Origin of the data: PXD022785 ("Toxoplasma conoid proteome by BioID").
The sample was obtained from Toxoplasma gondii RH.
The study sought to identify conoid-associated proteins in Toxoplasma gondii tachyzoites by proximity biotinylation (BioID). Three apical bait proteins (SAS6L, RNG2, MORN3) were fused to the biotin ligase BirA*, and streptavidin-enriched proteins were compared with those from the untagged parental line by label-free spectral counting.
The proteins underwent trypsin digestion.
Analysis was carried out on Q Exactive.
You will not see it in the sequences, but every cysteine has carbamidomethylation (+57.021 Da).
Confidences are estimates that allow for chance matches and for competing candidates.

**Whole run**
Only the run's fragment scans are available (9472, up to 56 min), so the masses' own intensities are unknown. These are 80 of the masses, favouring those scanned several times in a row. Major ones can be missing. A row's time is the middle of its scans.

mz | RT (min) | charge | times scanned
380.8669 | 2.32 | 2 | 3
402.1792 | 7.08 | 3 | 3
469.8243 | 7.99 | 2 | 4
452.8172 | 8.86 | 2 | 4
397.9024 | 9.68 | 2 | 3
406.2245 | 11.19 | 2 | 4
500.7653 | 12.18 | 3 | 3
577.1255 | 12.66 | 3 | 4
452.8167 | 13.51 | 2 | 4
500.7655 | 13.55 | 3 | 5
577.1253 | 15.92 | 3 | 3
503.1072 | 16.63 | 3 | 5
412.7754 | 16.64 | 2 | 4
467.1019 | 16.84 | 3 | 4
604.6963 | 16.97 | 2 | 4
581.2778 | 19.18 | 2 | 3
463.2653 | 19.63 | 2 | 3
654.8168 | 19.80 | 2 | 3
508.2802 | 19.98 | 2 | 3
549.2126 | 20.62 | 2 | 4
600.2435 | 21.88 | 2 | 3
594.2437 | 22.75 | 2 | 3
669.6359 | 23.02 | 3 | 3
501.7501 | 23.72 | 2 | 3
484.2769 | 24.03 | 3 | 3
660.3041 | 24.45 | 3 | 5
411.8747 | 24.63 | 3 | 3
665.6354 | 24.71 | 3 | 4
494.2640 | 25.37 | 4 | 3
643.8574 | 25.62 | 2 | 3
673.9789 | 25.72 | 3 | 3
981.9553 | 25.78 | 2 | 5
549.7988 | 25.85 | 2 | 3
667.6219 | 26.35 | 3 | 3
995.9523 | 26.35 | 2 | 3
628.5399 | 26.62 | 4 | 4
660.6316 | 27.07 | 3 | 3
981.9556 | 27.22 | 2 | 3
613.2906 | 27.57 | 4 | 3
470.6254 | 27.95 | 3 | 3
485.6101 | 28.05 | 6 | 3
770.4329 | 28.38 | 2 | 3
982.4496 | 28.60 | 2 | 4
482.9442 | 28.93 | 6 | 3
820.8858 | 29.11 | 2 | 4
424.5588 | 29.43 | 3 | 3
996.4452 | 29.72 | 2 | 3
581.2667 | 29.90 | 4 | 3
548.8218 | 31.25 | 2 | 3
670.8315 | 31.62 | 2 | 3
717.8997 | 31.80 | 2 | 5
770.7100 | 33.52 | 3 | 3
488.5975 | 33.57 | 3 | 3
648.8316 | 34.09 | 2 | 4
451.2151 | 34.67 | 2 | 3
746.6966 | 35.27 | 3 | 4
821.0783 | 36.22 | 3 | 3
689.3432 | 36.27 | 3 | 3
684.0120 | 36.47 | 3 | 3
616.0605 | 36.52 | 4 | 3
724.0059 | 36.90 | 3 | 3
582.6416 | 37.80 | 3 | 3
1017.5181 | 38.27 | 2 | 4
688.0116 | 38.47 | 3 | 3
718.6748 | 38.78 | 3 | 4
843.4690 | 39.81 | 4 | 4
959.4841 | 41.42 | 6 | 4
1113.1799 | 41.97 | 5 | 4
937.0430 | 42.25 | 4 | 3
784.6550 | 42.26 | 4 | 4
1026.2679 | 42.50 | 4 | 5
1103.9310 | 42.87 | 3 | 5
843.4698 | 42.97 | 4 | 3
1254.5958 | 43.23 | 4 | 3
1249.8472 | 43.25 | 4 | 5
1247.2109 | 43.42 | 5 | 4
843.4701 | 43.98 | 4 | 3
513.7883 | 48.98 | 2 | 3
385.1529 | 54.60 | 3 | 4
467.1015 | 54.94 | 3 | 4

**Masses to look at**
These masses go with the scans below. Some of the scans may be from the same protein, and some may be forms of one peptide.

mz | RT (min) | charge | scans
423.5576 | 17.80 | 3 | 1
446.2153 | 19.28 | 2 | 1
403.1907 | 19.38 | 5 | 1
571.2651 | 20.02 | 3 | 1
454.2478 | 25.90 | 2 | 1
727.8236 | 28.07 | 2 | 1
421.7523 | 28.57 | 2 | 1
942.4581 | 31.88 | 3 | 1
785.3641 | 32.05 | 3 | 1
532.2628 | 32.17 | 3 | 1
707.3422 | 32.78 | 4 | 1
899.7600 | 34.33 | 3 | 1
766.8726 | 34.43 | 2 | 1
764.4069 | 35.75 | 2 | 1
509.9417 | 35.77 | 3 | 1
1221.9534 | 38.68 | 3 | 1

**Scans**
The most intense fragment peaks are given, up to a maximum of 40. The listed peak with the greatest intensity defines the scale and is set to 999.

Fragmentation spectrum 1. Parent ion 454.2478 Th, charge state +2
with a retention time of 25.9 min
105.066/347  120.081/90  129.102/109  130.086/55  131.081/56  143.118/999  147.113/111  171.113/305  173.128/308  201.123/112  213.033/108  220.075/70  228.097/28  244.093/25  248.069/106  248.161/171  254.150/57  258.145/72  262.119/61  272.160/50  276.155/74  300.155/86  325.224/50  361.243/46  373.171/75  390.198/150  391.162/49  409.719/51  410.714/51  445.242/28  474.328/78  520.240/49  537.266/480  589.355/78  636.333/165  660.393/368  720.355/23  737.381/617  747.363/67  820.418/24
Identified fragments:
147.11: y1+ +K
276.16: y2+ +E
390.20: y3+ +N
537.27: y4+ +F
636.33: y5+ +V
737.38: y6+ +T
171.11: b2+ +AV
272.16: b3+ +T
129.10: y1-H2O+
130.09: y1-NH3+
258.15: y2-H2O+
373.17: y3-NH3+
520.24: y4-NH3+
720.36: y6-NH3+
254.15: b3-H2O+
143.12: a2+
445.24: prec-H2O++
173.13: VT-CO internal
201.12: VT internal
244.09: NE internal
262.12: FN internal
391.16: FNE internal
120.08: immonium F
Call: AVTVFNEK (prob. 0.99)
From: Glyceraldehyde-3-phosphate dehydrogenase (TGVEG_289690, A0A125YJ41)
Further peaks fit a co-eluting peptide: SCADLLTK (2+), giving b2+ 248.07, y2+ 248.16, y3+ 361.24, y4+ 474.33, y5+ 589.36, y6+ 660.39, y7+ 820.42

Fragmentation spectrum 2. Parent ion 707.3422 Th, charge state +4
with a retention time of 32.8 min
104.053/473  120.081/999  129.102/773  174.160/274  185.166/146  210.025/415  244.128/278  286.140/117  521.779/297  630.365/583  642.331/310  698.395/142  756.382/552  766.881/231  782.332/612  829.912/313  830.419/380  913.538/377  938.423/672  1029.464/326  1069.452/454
Identified fragments:
782.33: y6+
938.42: y8+ +GV
1069.45: y9+ +M
630.37: b6+
642.33: b12++
756.38: b14++ +PM
829.91: b15++ +F
129.10: y1-H2O+
244.13: KD internal
104.05: immonium M
120.08: immonium F
830.42: b15++ iso1
Call: KVIMSAPPKDDTPMFVMGVNN[+0.9840]DQYK (prob. 0.45); KVIMSAPPKDDTPMFVMGVN[+0.9840]NDQYK (prob. 0.40); anything else (prob. 0.15)
From: Glyceraldehyde-3-phosphate dehydrogenase (TGVEG_289690, A0A125YJ41)

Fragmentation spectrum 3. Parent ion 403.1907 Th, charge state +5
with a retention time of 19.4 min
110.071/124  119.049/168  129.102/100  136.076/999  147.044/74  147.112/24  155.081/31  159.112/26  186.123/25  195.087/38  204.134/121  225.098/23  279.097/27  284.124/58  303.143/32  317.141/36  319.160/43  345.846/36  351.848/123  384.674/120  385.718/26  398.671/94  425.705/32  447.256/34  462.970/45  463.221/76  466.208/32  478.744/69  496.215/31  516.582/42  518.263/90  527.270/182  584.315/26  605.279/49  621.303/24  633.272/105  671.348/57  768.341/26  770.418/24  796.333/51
Identified fragments:
147.11: y1+ +K
204.13: y2+ +G
319.16: y3+ +D
447.26: y4+ +K
584.32: y5+ +H
671.35: y6+ +S
770.42: y7+ +V
478.74: y9++ +GE
527.27: y10++ +P
351.85: y10+++
516.58: y14+++
279.10: b2+ +YD
796.33: b7+
398.67: b7++
129.10: y1-H2O+
186.12: y2-H2O+
518.26: y10-H2O++
768.34: a7+
155.08: PG internal
195.09: HG internal
225.10: SH internal
284.12: PGE internal
110.07: immonium H
136.08: immonium Y
Call: YDSVHGHYPGEVSHKDGK (prob. 0.99)
From: Glyceraldehyde-3-phosphate dehydrogenase (TGVEG_289690, A0A125YJ41)

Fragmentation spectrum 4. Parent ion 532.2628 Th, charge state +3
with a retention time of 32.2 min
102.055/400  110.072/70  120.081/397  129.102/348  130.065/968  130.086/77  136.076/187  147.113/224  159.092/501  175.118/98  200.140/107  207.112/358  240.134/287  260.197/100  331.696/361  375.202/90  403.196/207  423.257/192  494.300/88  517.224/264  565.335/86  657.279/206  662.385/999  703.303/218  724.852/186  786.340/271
Identified fragments:
147.11: y1+ +K
260.20: y2+ +L
423.26: y3+ +Y
494.30: y4+ +A
565.34: y5+ +A
662.39: y6+ +P
331.70: y6++
517.22: b5+
703.30: b6+ +W
129.10: y1-H2O+
130.09: y1-NH3+
786.34: b7-H2O+
240.13: PAA internal
403.20: PAAY internal
102.06: immonium E
136.08: immonium Y
159.09: immonium W
Call: KDDSAWTEPAAYLK (prob. 0.99)
From: DNA-directed RNA polymerases I, II, and III subunit RPABC3 (BN1205_021800, B9PG74)

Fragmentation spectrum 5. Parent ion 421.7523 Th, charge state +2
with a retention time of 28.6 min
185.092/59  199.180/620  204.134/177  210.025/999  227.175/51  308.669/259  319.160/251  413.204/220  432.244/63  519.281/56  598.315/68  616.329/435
Identified fragments:
204.13: y2+ +GK
319.16: y3+ +N[+0.9840]
432.24: y4+ +L
519.28: y5+ +S
616.33: y6+ +P
308.67: y6++
227.18: b2+ +II
598.32: y6-H2O+
199.18: a2+
185.09: PS internal
413.20: PSLN[+0.9840] internal
Call: IIPSLN[+0.9840]GK (prob. 0.99)
From: Glyceraldehyde-3-phosphate dehydrogenase (TGVEG_289690, A0A125YJ41)

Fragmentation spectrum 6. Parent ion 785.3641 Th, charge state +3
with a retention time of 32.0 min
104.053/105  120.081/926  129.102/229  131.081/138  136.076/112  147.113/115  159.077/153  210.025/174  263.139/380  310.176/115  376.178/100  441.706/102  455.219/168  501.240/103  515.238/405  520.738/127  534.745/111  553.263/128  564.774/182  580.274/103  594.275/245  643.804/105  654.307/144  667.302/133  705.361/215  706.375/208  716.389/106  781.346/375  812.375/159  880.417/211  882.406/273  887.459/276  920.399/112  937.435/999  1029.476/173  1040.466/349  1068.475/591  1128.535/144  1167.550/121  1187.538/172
Identified fragments:
147.11: y1+ +K
310.18: y2+ +Y
553.26: y4+ +DQ
667.30: y5+ +N
781.35: y6+ +N
880.42: y7+ +V
937.44: y8+ +G
1068.48: y9+ +M
534.75: y9++
1167.55: y10+ +V
159.08: b2+ +SA
812.38: b8+
455.22: b9++ +P
1040.47: b10+ +M
520.74: b10++
1187.54: b11+ +F
594.28: b11++
643.80: b12++ +V
129.10: y1-H2O+
920.40: y8-NH3+
131.08: a2+
654.31: PPKDDT internal
104.05: immonium M
120.08: immonium F
136.08: immonium Y
Call: SAPPKDDTPMFVMGVNNDQYK (prob. 0.99)
From: Glyceraldehyde-3-phosphate dehydrogenase (TGVEG_289690, A0A125YJ41)

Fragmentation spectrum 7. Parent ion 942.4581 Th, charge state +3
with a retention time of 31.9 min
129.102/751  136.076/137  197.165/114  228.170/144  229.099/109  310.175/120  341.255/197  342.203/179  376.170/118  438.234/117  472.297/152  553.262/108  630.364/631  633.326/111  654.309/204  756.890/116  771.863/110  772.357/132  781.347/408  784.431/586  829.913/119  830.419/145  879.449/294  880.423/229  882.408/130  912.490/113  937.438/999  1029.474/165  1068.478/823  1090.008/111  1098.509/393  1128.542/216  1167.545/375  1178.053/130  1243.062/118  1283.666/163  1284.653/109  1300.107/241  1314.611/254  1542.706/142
Relative to scan 6, the neutral mass is about 471.28 Da heavier. Shared peaks include that scan's y2+, y4+, y6+, y7+, y8+, y9+ and y10+. Shifted by that mass, divided by the ion's charge: scan 6's b2+ to 630.36 (b6+ here), b8+ to 1283.67 (b12+ here), b11++ to 829.91 (b15++ here), b12++ to 879.45 (b16++ here).
Identified fragments:
310.18: y2+ +YK
438.23: y3+ +Q
553.26: y4+ +D
781.35: y6+ +NN
880.42: y7+ +V
937.44: y8+ +G
1068.48: y9+ +M
1167.55: y10+ +V
1314.61: y11+ +F
1542.71: y13+ +PM
771.86: y13++
1098.51: y19++
1243.06: y22++ +MSA
228.17: b2+ +KV
341.26: b3+ +I
472.30: b4+ +M
630.36: b6+ +SA
1283.67: b12+
829.91: b15++ +PMF
879.45: b16++ +V
129.10: y1-H2O+
633.33: b12-H2O++
1128.54: b21-NH3++
229.10: PM internal
376.17: PMF internal
654.31: PPKDDT internal
136.08: immonium Y
830.42: b15++ iso1
Call: KVIMSAPPKDDTPMFVMGVNNDQYK (prob. 0.99)
From: Glyceraldehyde-3-phosphate dehydrogenase (TGVEG_289690, A0A125YJ41)

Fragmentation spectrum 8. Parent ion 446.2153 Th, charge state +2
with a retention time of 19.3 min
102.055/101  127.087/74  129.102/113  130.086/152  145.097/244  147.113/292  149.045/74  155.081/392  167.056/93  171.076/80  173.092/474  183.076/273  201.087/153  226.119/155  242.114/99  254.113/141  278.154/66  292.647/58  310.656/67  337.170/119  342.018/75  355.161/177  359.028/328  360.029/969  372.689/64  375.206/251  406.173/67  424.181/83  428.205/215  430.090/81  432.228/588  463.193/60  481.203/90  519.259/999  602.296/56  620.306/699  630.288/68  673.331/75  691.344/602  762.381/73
Identified fragments:
147.11: y1+ +K
278.15: y2+ +M
375.21: y3+ +P
432.23: y4+ +G
519.26: y5+ +S
620.31: y6+ +T
310.66: y6++
691.34: y7+ +A
762.38: y8+ +A
201.09: b2+ +EA
129.10: y1-H2O+
130.09: y1-NH3+
602.30: y6-H2O+
673.33: y7-H2O+
337.17: y7-H2O++
372.69: y8-H2O++
183.08: b2-H2O+
254.11: b3-H2O+
355.16: b4-H2O+
102.06: a1+
173.09: a2+
127.09: GP-CO internal
155.08: GP internal
242.11: SGP internal
Call: EAATSGPMK (prob. 0.99)
From: Glyceraldehyde-3-phosphate dehydrogenase (TGVEG_289690, A0A125YJ41)

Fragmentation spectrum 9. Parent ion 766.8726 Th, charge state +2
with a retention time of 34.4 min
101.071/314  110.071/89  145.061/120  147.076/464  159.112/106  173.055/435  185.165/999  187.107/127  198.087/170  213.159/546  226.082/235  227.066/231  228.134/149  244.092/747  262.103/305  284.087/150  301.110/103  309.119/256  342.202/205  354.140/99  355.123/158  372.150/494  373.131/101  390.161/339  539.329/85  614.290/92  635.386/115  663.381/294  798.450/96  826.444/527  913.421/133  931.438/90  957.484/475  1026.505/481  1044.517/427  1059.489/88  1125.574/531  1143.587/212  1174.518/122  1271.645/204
Identified fragments:
147.08: y2+ +GA
262.10: y3+ +D
390.16: y4+ +Q
213.16: b2+ +LV
342.20: b3+ +E
663.38: b6+ +LAH
826.44: b7+ +Y
957.48: b8+ +M
1044.52: b9+ +S
1143.59: b10+ +V
1271.65: b11+ +Q
244.09: y3-H2O+
372.15: y4-H2O+
373.13: y4-NH3+
1174.52: y11-NH3+
1026.51: b9-H2O+
1125.57: b10-H2O+
185.17: a2+
635.39: a6+
798.45: a7+
145.06: DG-CO internal
159.11: SV-CO internal
173.06: DG internal
187.11: SV internal
228.13: VQ internal
101.07: immonium Q
110.07: immonium H
Call: LVELAHYMSVQDGA (prob. 0.99)
From: Glyceraldehyde-3-phosphate dehydrogenase (TGVEG_289690, A0A125YJ41)

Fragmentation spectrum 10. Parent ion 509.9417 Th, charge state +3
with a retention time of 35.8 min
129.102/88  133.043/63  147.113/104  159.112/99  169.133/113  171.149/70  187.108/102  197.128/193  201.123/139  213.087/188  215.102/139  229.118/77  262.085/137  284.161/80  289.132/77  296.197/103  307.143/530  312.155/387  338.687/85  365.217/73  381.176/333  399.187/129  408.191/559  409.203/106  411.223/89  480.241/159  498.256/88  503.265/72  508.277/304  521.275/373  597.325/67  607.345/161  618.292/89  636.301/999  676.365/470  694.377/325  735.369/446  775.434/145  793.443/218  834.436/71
Identified fragments:
147.11: y1+ +K
307.14: y2+ +C
408.19: y3+ +T
521.28: y4+ +L
636.30: y5+ +D
735.37: y6+ +V
834.44: y7+ +V
197.13: b2+ +VP
296.20: b3+ +V
508.28: b5+ +PD
607.35: b6+ +V
694.38: b7+ +S
793.44: b8+ +V
129.10: y1-H2O+
289.13: y2-H2O+
503.27: y4-H2O+
618.29: y5-H2O+
676.37: b7-H2O+
775.43: b8-H2O+
169.13: a2+
159.11: VS-CO internal
187.11: VS internal
201.12: DL-CO internal
213.09: PD internal
215.10: DV internal
229.12: DL internal
262.09: TC internal
312.16: VPD internal
399.19: PDVS internal
411.22: VPDV internal
498.26: PDVSV internal
597.33: PDVSVV internal
133.04: immonium C(cam)
Call: VPVPDVSVVDLTCK (prob. 0.98)
From: Glyceraldehyde-3-phosphate dehydrogenase (TGVEG_289690, A0A125YJ41)

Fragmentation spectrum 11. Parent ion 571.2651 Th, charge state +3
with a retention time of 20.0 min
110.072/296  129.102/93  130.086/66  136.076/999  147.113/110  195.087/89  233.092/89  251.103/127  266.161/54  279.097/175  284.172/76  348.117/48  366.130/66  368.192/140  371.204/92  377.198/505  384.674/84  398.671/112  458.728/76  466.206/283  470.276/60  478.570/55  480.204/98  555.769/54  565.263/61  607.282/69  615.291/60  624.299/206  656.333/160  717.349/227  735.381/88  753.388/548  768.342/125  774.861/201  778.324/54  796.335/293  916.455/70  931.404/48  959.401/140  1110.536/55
Compared with scan 3, this peptide measures about 300.14 Da lighter. The peaks in common include that scan's b2+, b7+, b7++ and y1+. Moved by the same mass, divided by the ion's charge: scan 3's y5+ to 284.17 (y2+ here), y6+ to 371.20 (y3+ here), y7+ to 470.28 (y4+ here), y10++ to 377.20 (y7++ here).
Identified fragments:
147.11: y1+ +K
284.17: y2+ +H
371.20: y3+ +S
470.28: y4+ +V
656.33: y6+ +GE
753.39: y7+ +P
377.20: y7++
916.46: y8+ +Y
458.73: y8++
1110.54: y10+ +GH
555.77: y10++
624.30: y11++ +H
717.35: y13++ +SV
478.57: y13+++
774.86: y14++ +D
279.10: b2+ +YD
366.13: b3+ +S
796.34: b7+
398.67: b7++
959.40: b8+ +Y
480.20: b8++
129.10: y1-H2O+
130.09: y1-NH3+
266.16: y2-H2O+
735.38: y7-H2O+
368.19: y7-H2O++
615.29: y11-H2O++
348.12: b3-H2O+
778.32: b7-H2O+
251.10: a2+
768.34: a7+
931.40: a8+
565.26: prec-H2O+++
195.09: HG internal
607.28: PGEVSH internal
110.07: immonium H
136.08: immonium Y
Call: YDSVHGHYPGEVSHK (prob. 0.99)
From: Glyceraldehyde-3-phosphate dehydrogenase (TGVEG_289690, A0A125YJ41)

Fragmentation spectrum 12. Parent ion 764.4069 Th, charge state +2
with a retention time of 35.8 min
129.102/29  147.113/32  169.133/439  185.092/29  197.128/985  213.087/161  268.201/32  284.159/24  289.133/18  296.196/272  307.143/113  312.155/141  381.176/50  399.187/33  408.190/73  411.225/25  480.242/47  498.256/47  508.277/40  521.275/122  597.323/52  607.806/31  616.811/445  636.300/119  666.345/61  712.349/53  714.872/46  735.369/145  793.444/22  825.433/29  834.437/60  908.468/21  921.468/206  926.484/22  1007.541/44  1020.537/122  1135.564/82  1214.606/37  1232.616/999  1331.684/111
Same neutral mass as scan 10, in a different charge state and at about the same time. The peaks in common include that scan's b8+, y1+, y2+, y3+, y4+, y5+, y6+ and y7+.
Identified fragments:
147.11: y1+ +K
307.14: y2+ +C
408.19: y3+ +T
521.28: y4+ +L
636.30: y5+ +D
735.37: y6+ +V
834.44: y7+ +V
921.47: y8+ +S
1020.54: y9+ +V
1135.56: y10+ +D
1232.62: y11+ +P
616.81: y11++
1331.68: y12+ +V
666.35: y12++
714.87: y13++ +P
197.13: b2+ +VP
296.20: b3+ +V
508.28: b5+ +PD
793.44: b8+ +VSV
1007.54: b10+ +VD
129.10: y1-H2O+
289.13: y2-H2O+
1214.61: y11-H2O+
607.81: y11-H2O++
169.13: a2+
268.20: a3+
185.09: PD-CO internal
213.09: PD internal
312.16: VPD internal
399.19: PDVS internal
411.23: VPDV internal
498.26: PDVSV internal
597.32: PDVSVV internal
Call: VPVPDVSVVDLTCK (prob. 0.99)
From: Glyceraldehyde-3-phosphate dehydrogenase (TGVEG_289690, A0A125YJ41)

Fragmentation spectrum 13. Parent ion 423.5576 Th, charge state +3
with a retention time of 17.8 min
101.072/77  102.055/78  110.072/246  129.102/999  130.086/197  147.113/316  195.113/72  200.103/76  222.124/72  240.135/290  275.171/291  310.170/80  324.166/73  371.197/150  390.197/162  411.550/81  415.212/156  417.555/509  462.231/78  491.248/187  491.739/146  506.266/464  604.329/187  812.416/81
Identified fragments:
147.11: y1+ +K
275.17: y3+ +GA
390.20: y4+ +N[+0.9840]
491.25: y5+ +T
604.33: y6+ +L
371.20: y7++ +H
812.42: y8+ +A
506.27: y10++ +AQ
129.10: y1-H2O+
130.09: y1-NH3+
462.23: y9-NH3++
240.14: b2-H2O+
324.17: b6-H2O++
102.06: a1+
417.56: prec-H2O+++
200.10: AQ internal
101.07: immonium Q
110.07: immonium H
Call: EKAQAHLTN[+0.9840]GAK (prob. 0.99)
From: Glyceraldehyde-3-phosphate dehydrogenase (TGVEG_289690, A0A125YJ41)

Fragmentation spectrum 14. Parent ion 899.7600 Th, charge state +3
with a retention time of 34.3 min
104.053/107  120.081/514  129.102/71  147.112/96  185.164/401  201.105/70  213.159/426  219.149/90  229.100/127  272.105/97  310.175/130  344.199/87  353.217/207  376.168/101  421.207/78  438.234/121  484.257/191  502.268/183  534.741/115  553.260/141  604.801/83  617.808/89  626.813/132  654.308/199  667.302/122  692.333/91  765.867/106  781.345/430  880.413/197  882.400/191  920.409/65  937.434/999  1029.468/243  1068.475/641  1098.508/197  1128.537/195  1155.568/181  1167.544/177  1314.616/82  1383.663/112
Relative to scan 7, the neutral mass is about 128.09 Da lighter. The peaks in common include scan 7's y4+, y6+, y7+, y8+, y9+, y10+, y11+ and y19++. Shifted by that mass, divided by the ion's charge: scan 7's b3+ to 213.16 (b2+ here), b4+ to 344.20 (b3+ here), b6+ to 502.27 (b5+ here), b12+ to 1155.57 (b11+ here), b15++ to 765.87 (b14++ here).
Identified fragments:
147.11: y1+ +K
310.18: y2+ +Y
438.23: y3+ +Q
553.26: y4+ +D
667.30: y5+ +N
781.35: y6+ +N
880.41: y7+ +V
937.43: y8+ +G
1068.48: y9+ +M
534.74: y9++
1167.54: y10+ +V
1314.62: y11+ +F
1098.51: y19++
213.16: b2+ +VI
344.20: b3+ +M
502.27: b5+ +SA
1155.57: b11+
626.81: b12++ +P
1383.66: b13+ +M
692.33: b13++
765.87: b14++ +F
129.10: y1-H2O+
421.21: y3-NH3+
920.41: y8-NH3+
484.26: b5-H2O+
617.81: b12-H2O++
185.16: a2+
201.11: PM-CO internal
229.10: PM internal
376.17: PMF internal
654.31: PPKDDT internal
104.05: immonium M
120.08: immonium F
Call: VIMSAPPKDDTPMFVMGVNNDQYK (prob. 0.99)
From: Glyceraldehyde-3-phosphate dehydrogenase (TGVEG_289690, A0A125YJ41)

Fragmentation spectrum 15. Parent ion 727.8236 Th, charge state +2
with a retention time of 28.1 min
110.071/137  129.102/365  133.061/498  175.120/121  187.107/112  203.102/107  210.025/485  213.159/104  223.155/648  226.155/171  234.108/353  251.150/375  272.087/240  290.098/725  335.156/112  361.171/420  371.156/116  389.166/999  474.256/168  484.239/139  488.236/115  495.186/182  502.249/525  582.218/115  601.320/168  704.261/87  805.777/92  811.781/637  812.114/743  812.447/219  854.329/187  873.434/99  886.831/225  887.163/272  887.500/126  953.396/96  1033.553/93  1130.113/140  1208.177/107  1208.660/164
Identified fragments:
133.06: y1+ +N
234.11: y2+ +T
335.16: y3+ +T
495.19: y4+ +C
582.22: y5+ +S
854.33: y8+ +SNA
953.40: y9+ +V
290.10: b3+ +SSD
389.17: b4+ +V
502.25: b5+ +I
601.32: b6+ +V
873.43: b9+ +SNA
272.09: b3-H2O+
371.16: b4-H2O+
484.24: b5-H2O+
361.17: a4+
474.26: a5+
187.11: VS internal
203.10: TT internal
213.16: VI internal
Call: SSDVIVSNASCTTN (prob. 0.99)
From: Glyceraldehyde-3-phosphate dehydrogenase (TGVEG_289690, A0A125YJ41)

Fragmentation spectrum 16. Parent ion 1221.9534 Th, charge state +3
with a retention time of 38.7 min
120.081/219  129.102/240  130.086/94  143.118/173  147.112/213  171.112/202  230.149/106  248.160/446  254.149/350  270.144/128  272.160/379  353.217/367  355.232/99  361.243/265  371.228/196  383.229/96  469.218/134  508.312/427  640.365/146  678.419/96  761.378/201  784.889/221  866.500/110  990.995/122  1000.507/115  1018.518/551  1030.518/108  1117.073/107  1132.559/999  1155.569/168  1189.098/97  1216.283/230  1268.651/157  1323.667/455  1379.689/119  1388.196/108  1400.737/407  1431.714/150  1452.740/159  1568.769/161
Relative to scan 1, this peptide measures about 2756.36 Da heavier. The peaks in common include scan 1's b2+, b3+ and y1+.
Identified fragments:
147.11: y1+ +K
248.16: y2+ +T
361.24: y3+ +L
508.31: y4+ +F
678.42: y6+ +GI
866.50: y8+ +ST
1155.57: y10+ +CE
1268.65: y11+ +I
1431.71: y12+ +Y
1568.77: y13+ +H
784.89: y13++
991.00: y18++
1132.56: y20++ +PW
1189.10: y21++ +I
1323.67: y24++ +PTA
1388.20: y25++ +E
171.11: b2+ +AV
272.16: b3+ +T
371.23: b4+ +V
761.38: b7+ +FNE
1018.52: b9+ +KE
1400.74: b13+
1117.07: b21++
129.10: y1-H2O+
130.09: y1-NH3+
230.15: y2-H2O+
1379.69: y25-NH3++
254.15: b3-H2O+
353.22: b4-H2O+
1000.51: b9-H2O+
143.12: a2+
1216.28: prec-NH3+++
270.14: PTA internal
383.23: PTAI internal
469.22: PWGQ internal
120.08: immonium F
Call: AVTVFNEKEPTAIPWGQAGVHYICESTGIFLTK (prob. 0.99)
From: Glyceraldehyde-3-phosphate dehydrogenase (TGVEG_289690, A0A125YJ41)

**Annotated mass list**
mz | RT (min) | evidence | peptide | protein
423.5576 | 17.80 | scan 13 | EKAQAHLTN[+0.9840]GAK | Glyceraldehyde-3-phosphate dehydrogenase (A0A125YJ41)
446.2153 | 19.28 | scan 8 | EAATSGPMK | Glyceraldehyde-3-phosphate dehydrogenase (A0A125YJ41)
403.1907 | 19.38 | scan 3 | YDSVHGHYPGEVSHKDGK | Glyceraldehyde-3-phosphate dehydrogenase (A0A125YJ41)
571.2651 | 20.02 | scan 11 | YDSVHGHYPGEVSHK | Glyceraldehyde-3-phosphate dehydrogenase (A0A125YJ41)
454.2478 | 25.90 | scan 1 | AVTVFNEK | Glyceraldehyde-3-phosphate dehydrogenase (A0A125YJ41)
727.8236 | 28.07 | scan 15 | SSDVIVSNASCTTN | Glyceraldehyde-3-phosphate dehydrogenase (A0A125YJ41)
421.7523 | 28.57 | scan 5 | IIPSLN[+0.9840]GK | Glyceraldehyde-3-phosphate dehydrogenase (A0A125YJ41)
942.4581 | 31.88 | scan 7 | KVIMSAPPKDDTPMFVMGVNNDQYK | Glyceraldehyde-3-phosphate dehydrogenase (A0A125YJ41)
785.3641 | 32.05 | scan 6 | SAPPKDDTPMFVMGVNNDQYK | Glyceraldehyde-3-phosphate dehydrogenase (A0A125YJ41)
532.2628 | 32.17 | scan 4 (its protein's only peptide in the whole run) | KDDSAWTEPAAYLK | DNA-directed RNA polymerases I, II, and III subunit RPABC3 (B9PG74) (rests on one peptide)
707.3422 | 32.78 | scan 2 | KVIMSAPPKDDTPMFVMGVNN[+0.9840]DQYK (site uncertain) | Glyceraldehyde-3-phosphate dehydrogenase (A0A125YJ41)
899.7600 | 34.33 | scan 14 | VIMSAPPKDDTPMFVMGVNNDQYK | Glyceraldehyde-3-phosphate dehydrogenase (A0A125YJ41)
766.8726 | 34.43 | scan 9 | LVELAHYMSVQDGA | Glyceraldehyde-3-phosphate dehydrogenase (A0A125YJ41)
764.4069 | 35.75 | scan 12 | VPVPDVSVVDLTCK | Glyceraldehyde-3-phosphate dehydrogenase (A0A125YJ41)
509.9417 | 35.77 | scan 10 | VPVPDVSVVDLTCK | Glyceraldehyde-3-phosphate dehydrogenase (A0A125YJ41)
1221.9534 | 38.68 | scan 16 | AVTVFNEKEPTAIPWGQAGVHYICESTGIFLTK | Glyceraldehyde-3-phosphate dehydrogenase (A0A125YJ41)

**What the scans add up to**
- Scans 1, 2, 3, 5, 6, 7, 8, 9, 10, 11, 12, 13, 14, 15 and 16: 13 peptides of Glyceraldehyde-3-phosphate dehydrogenase (TGVEG_289690, A0A125YJ41). These scans cover residues 197-214, 221-304, 371-378, 386-399, 415-423 and 476-489 of its 489 residues.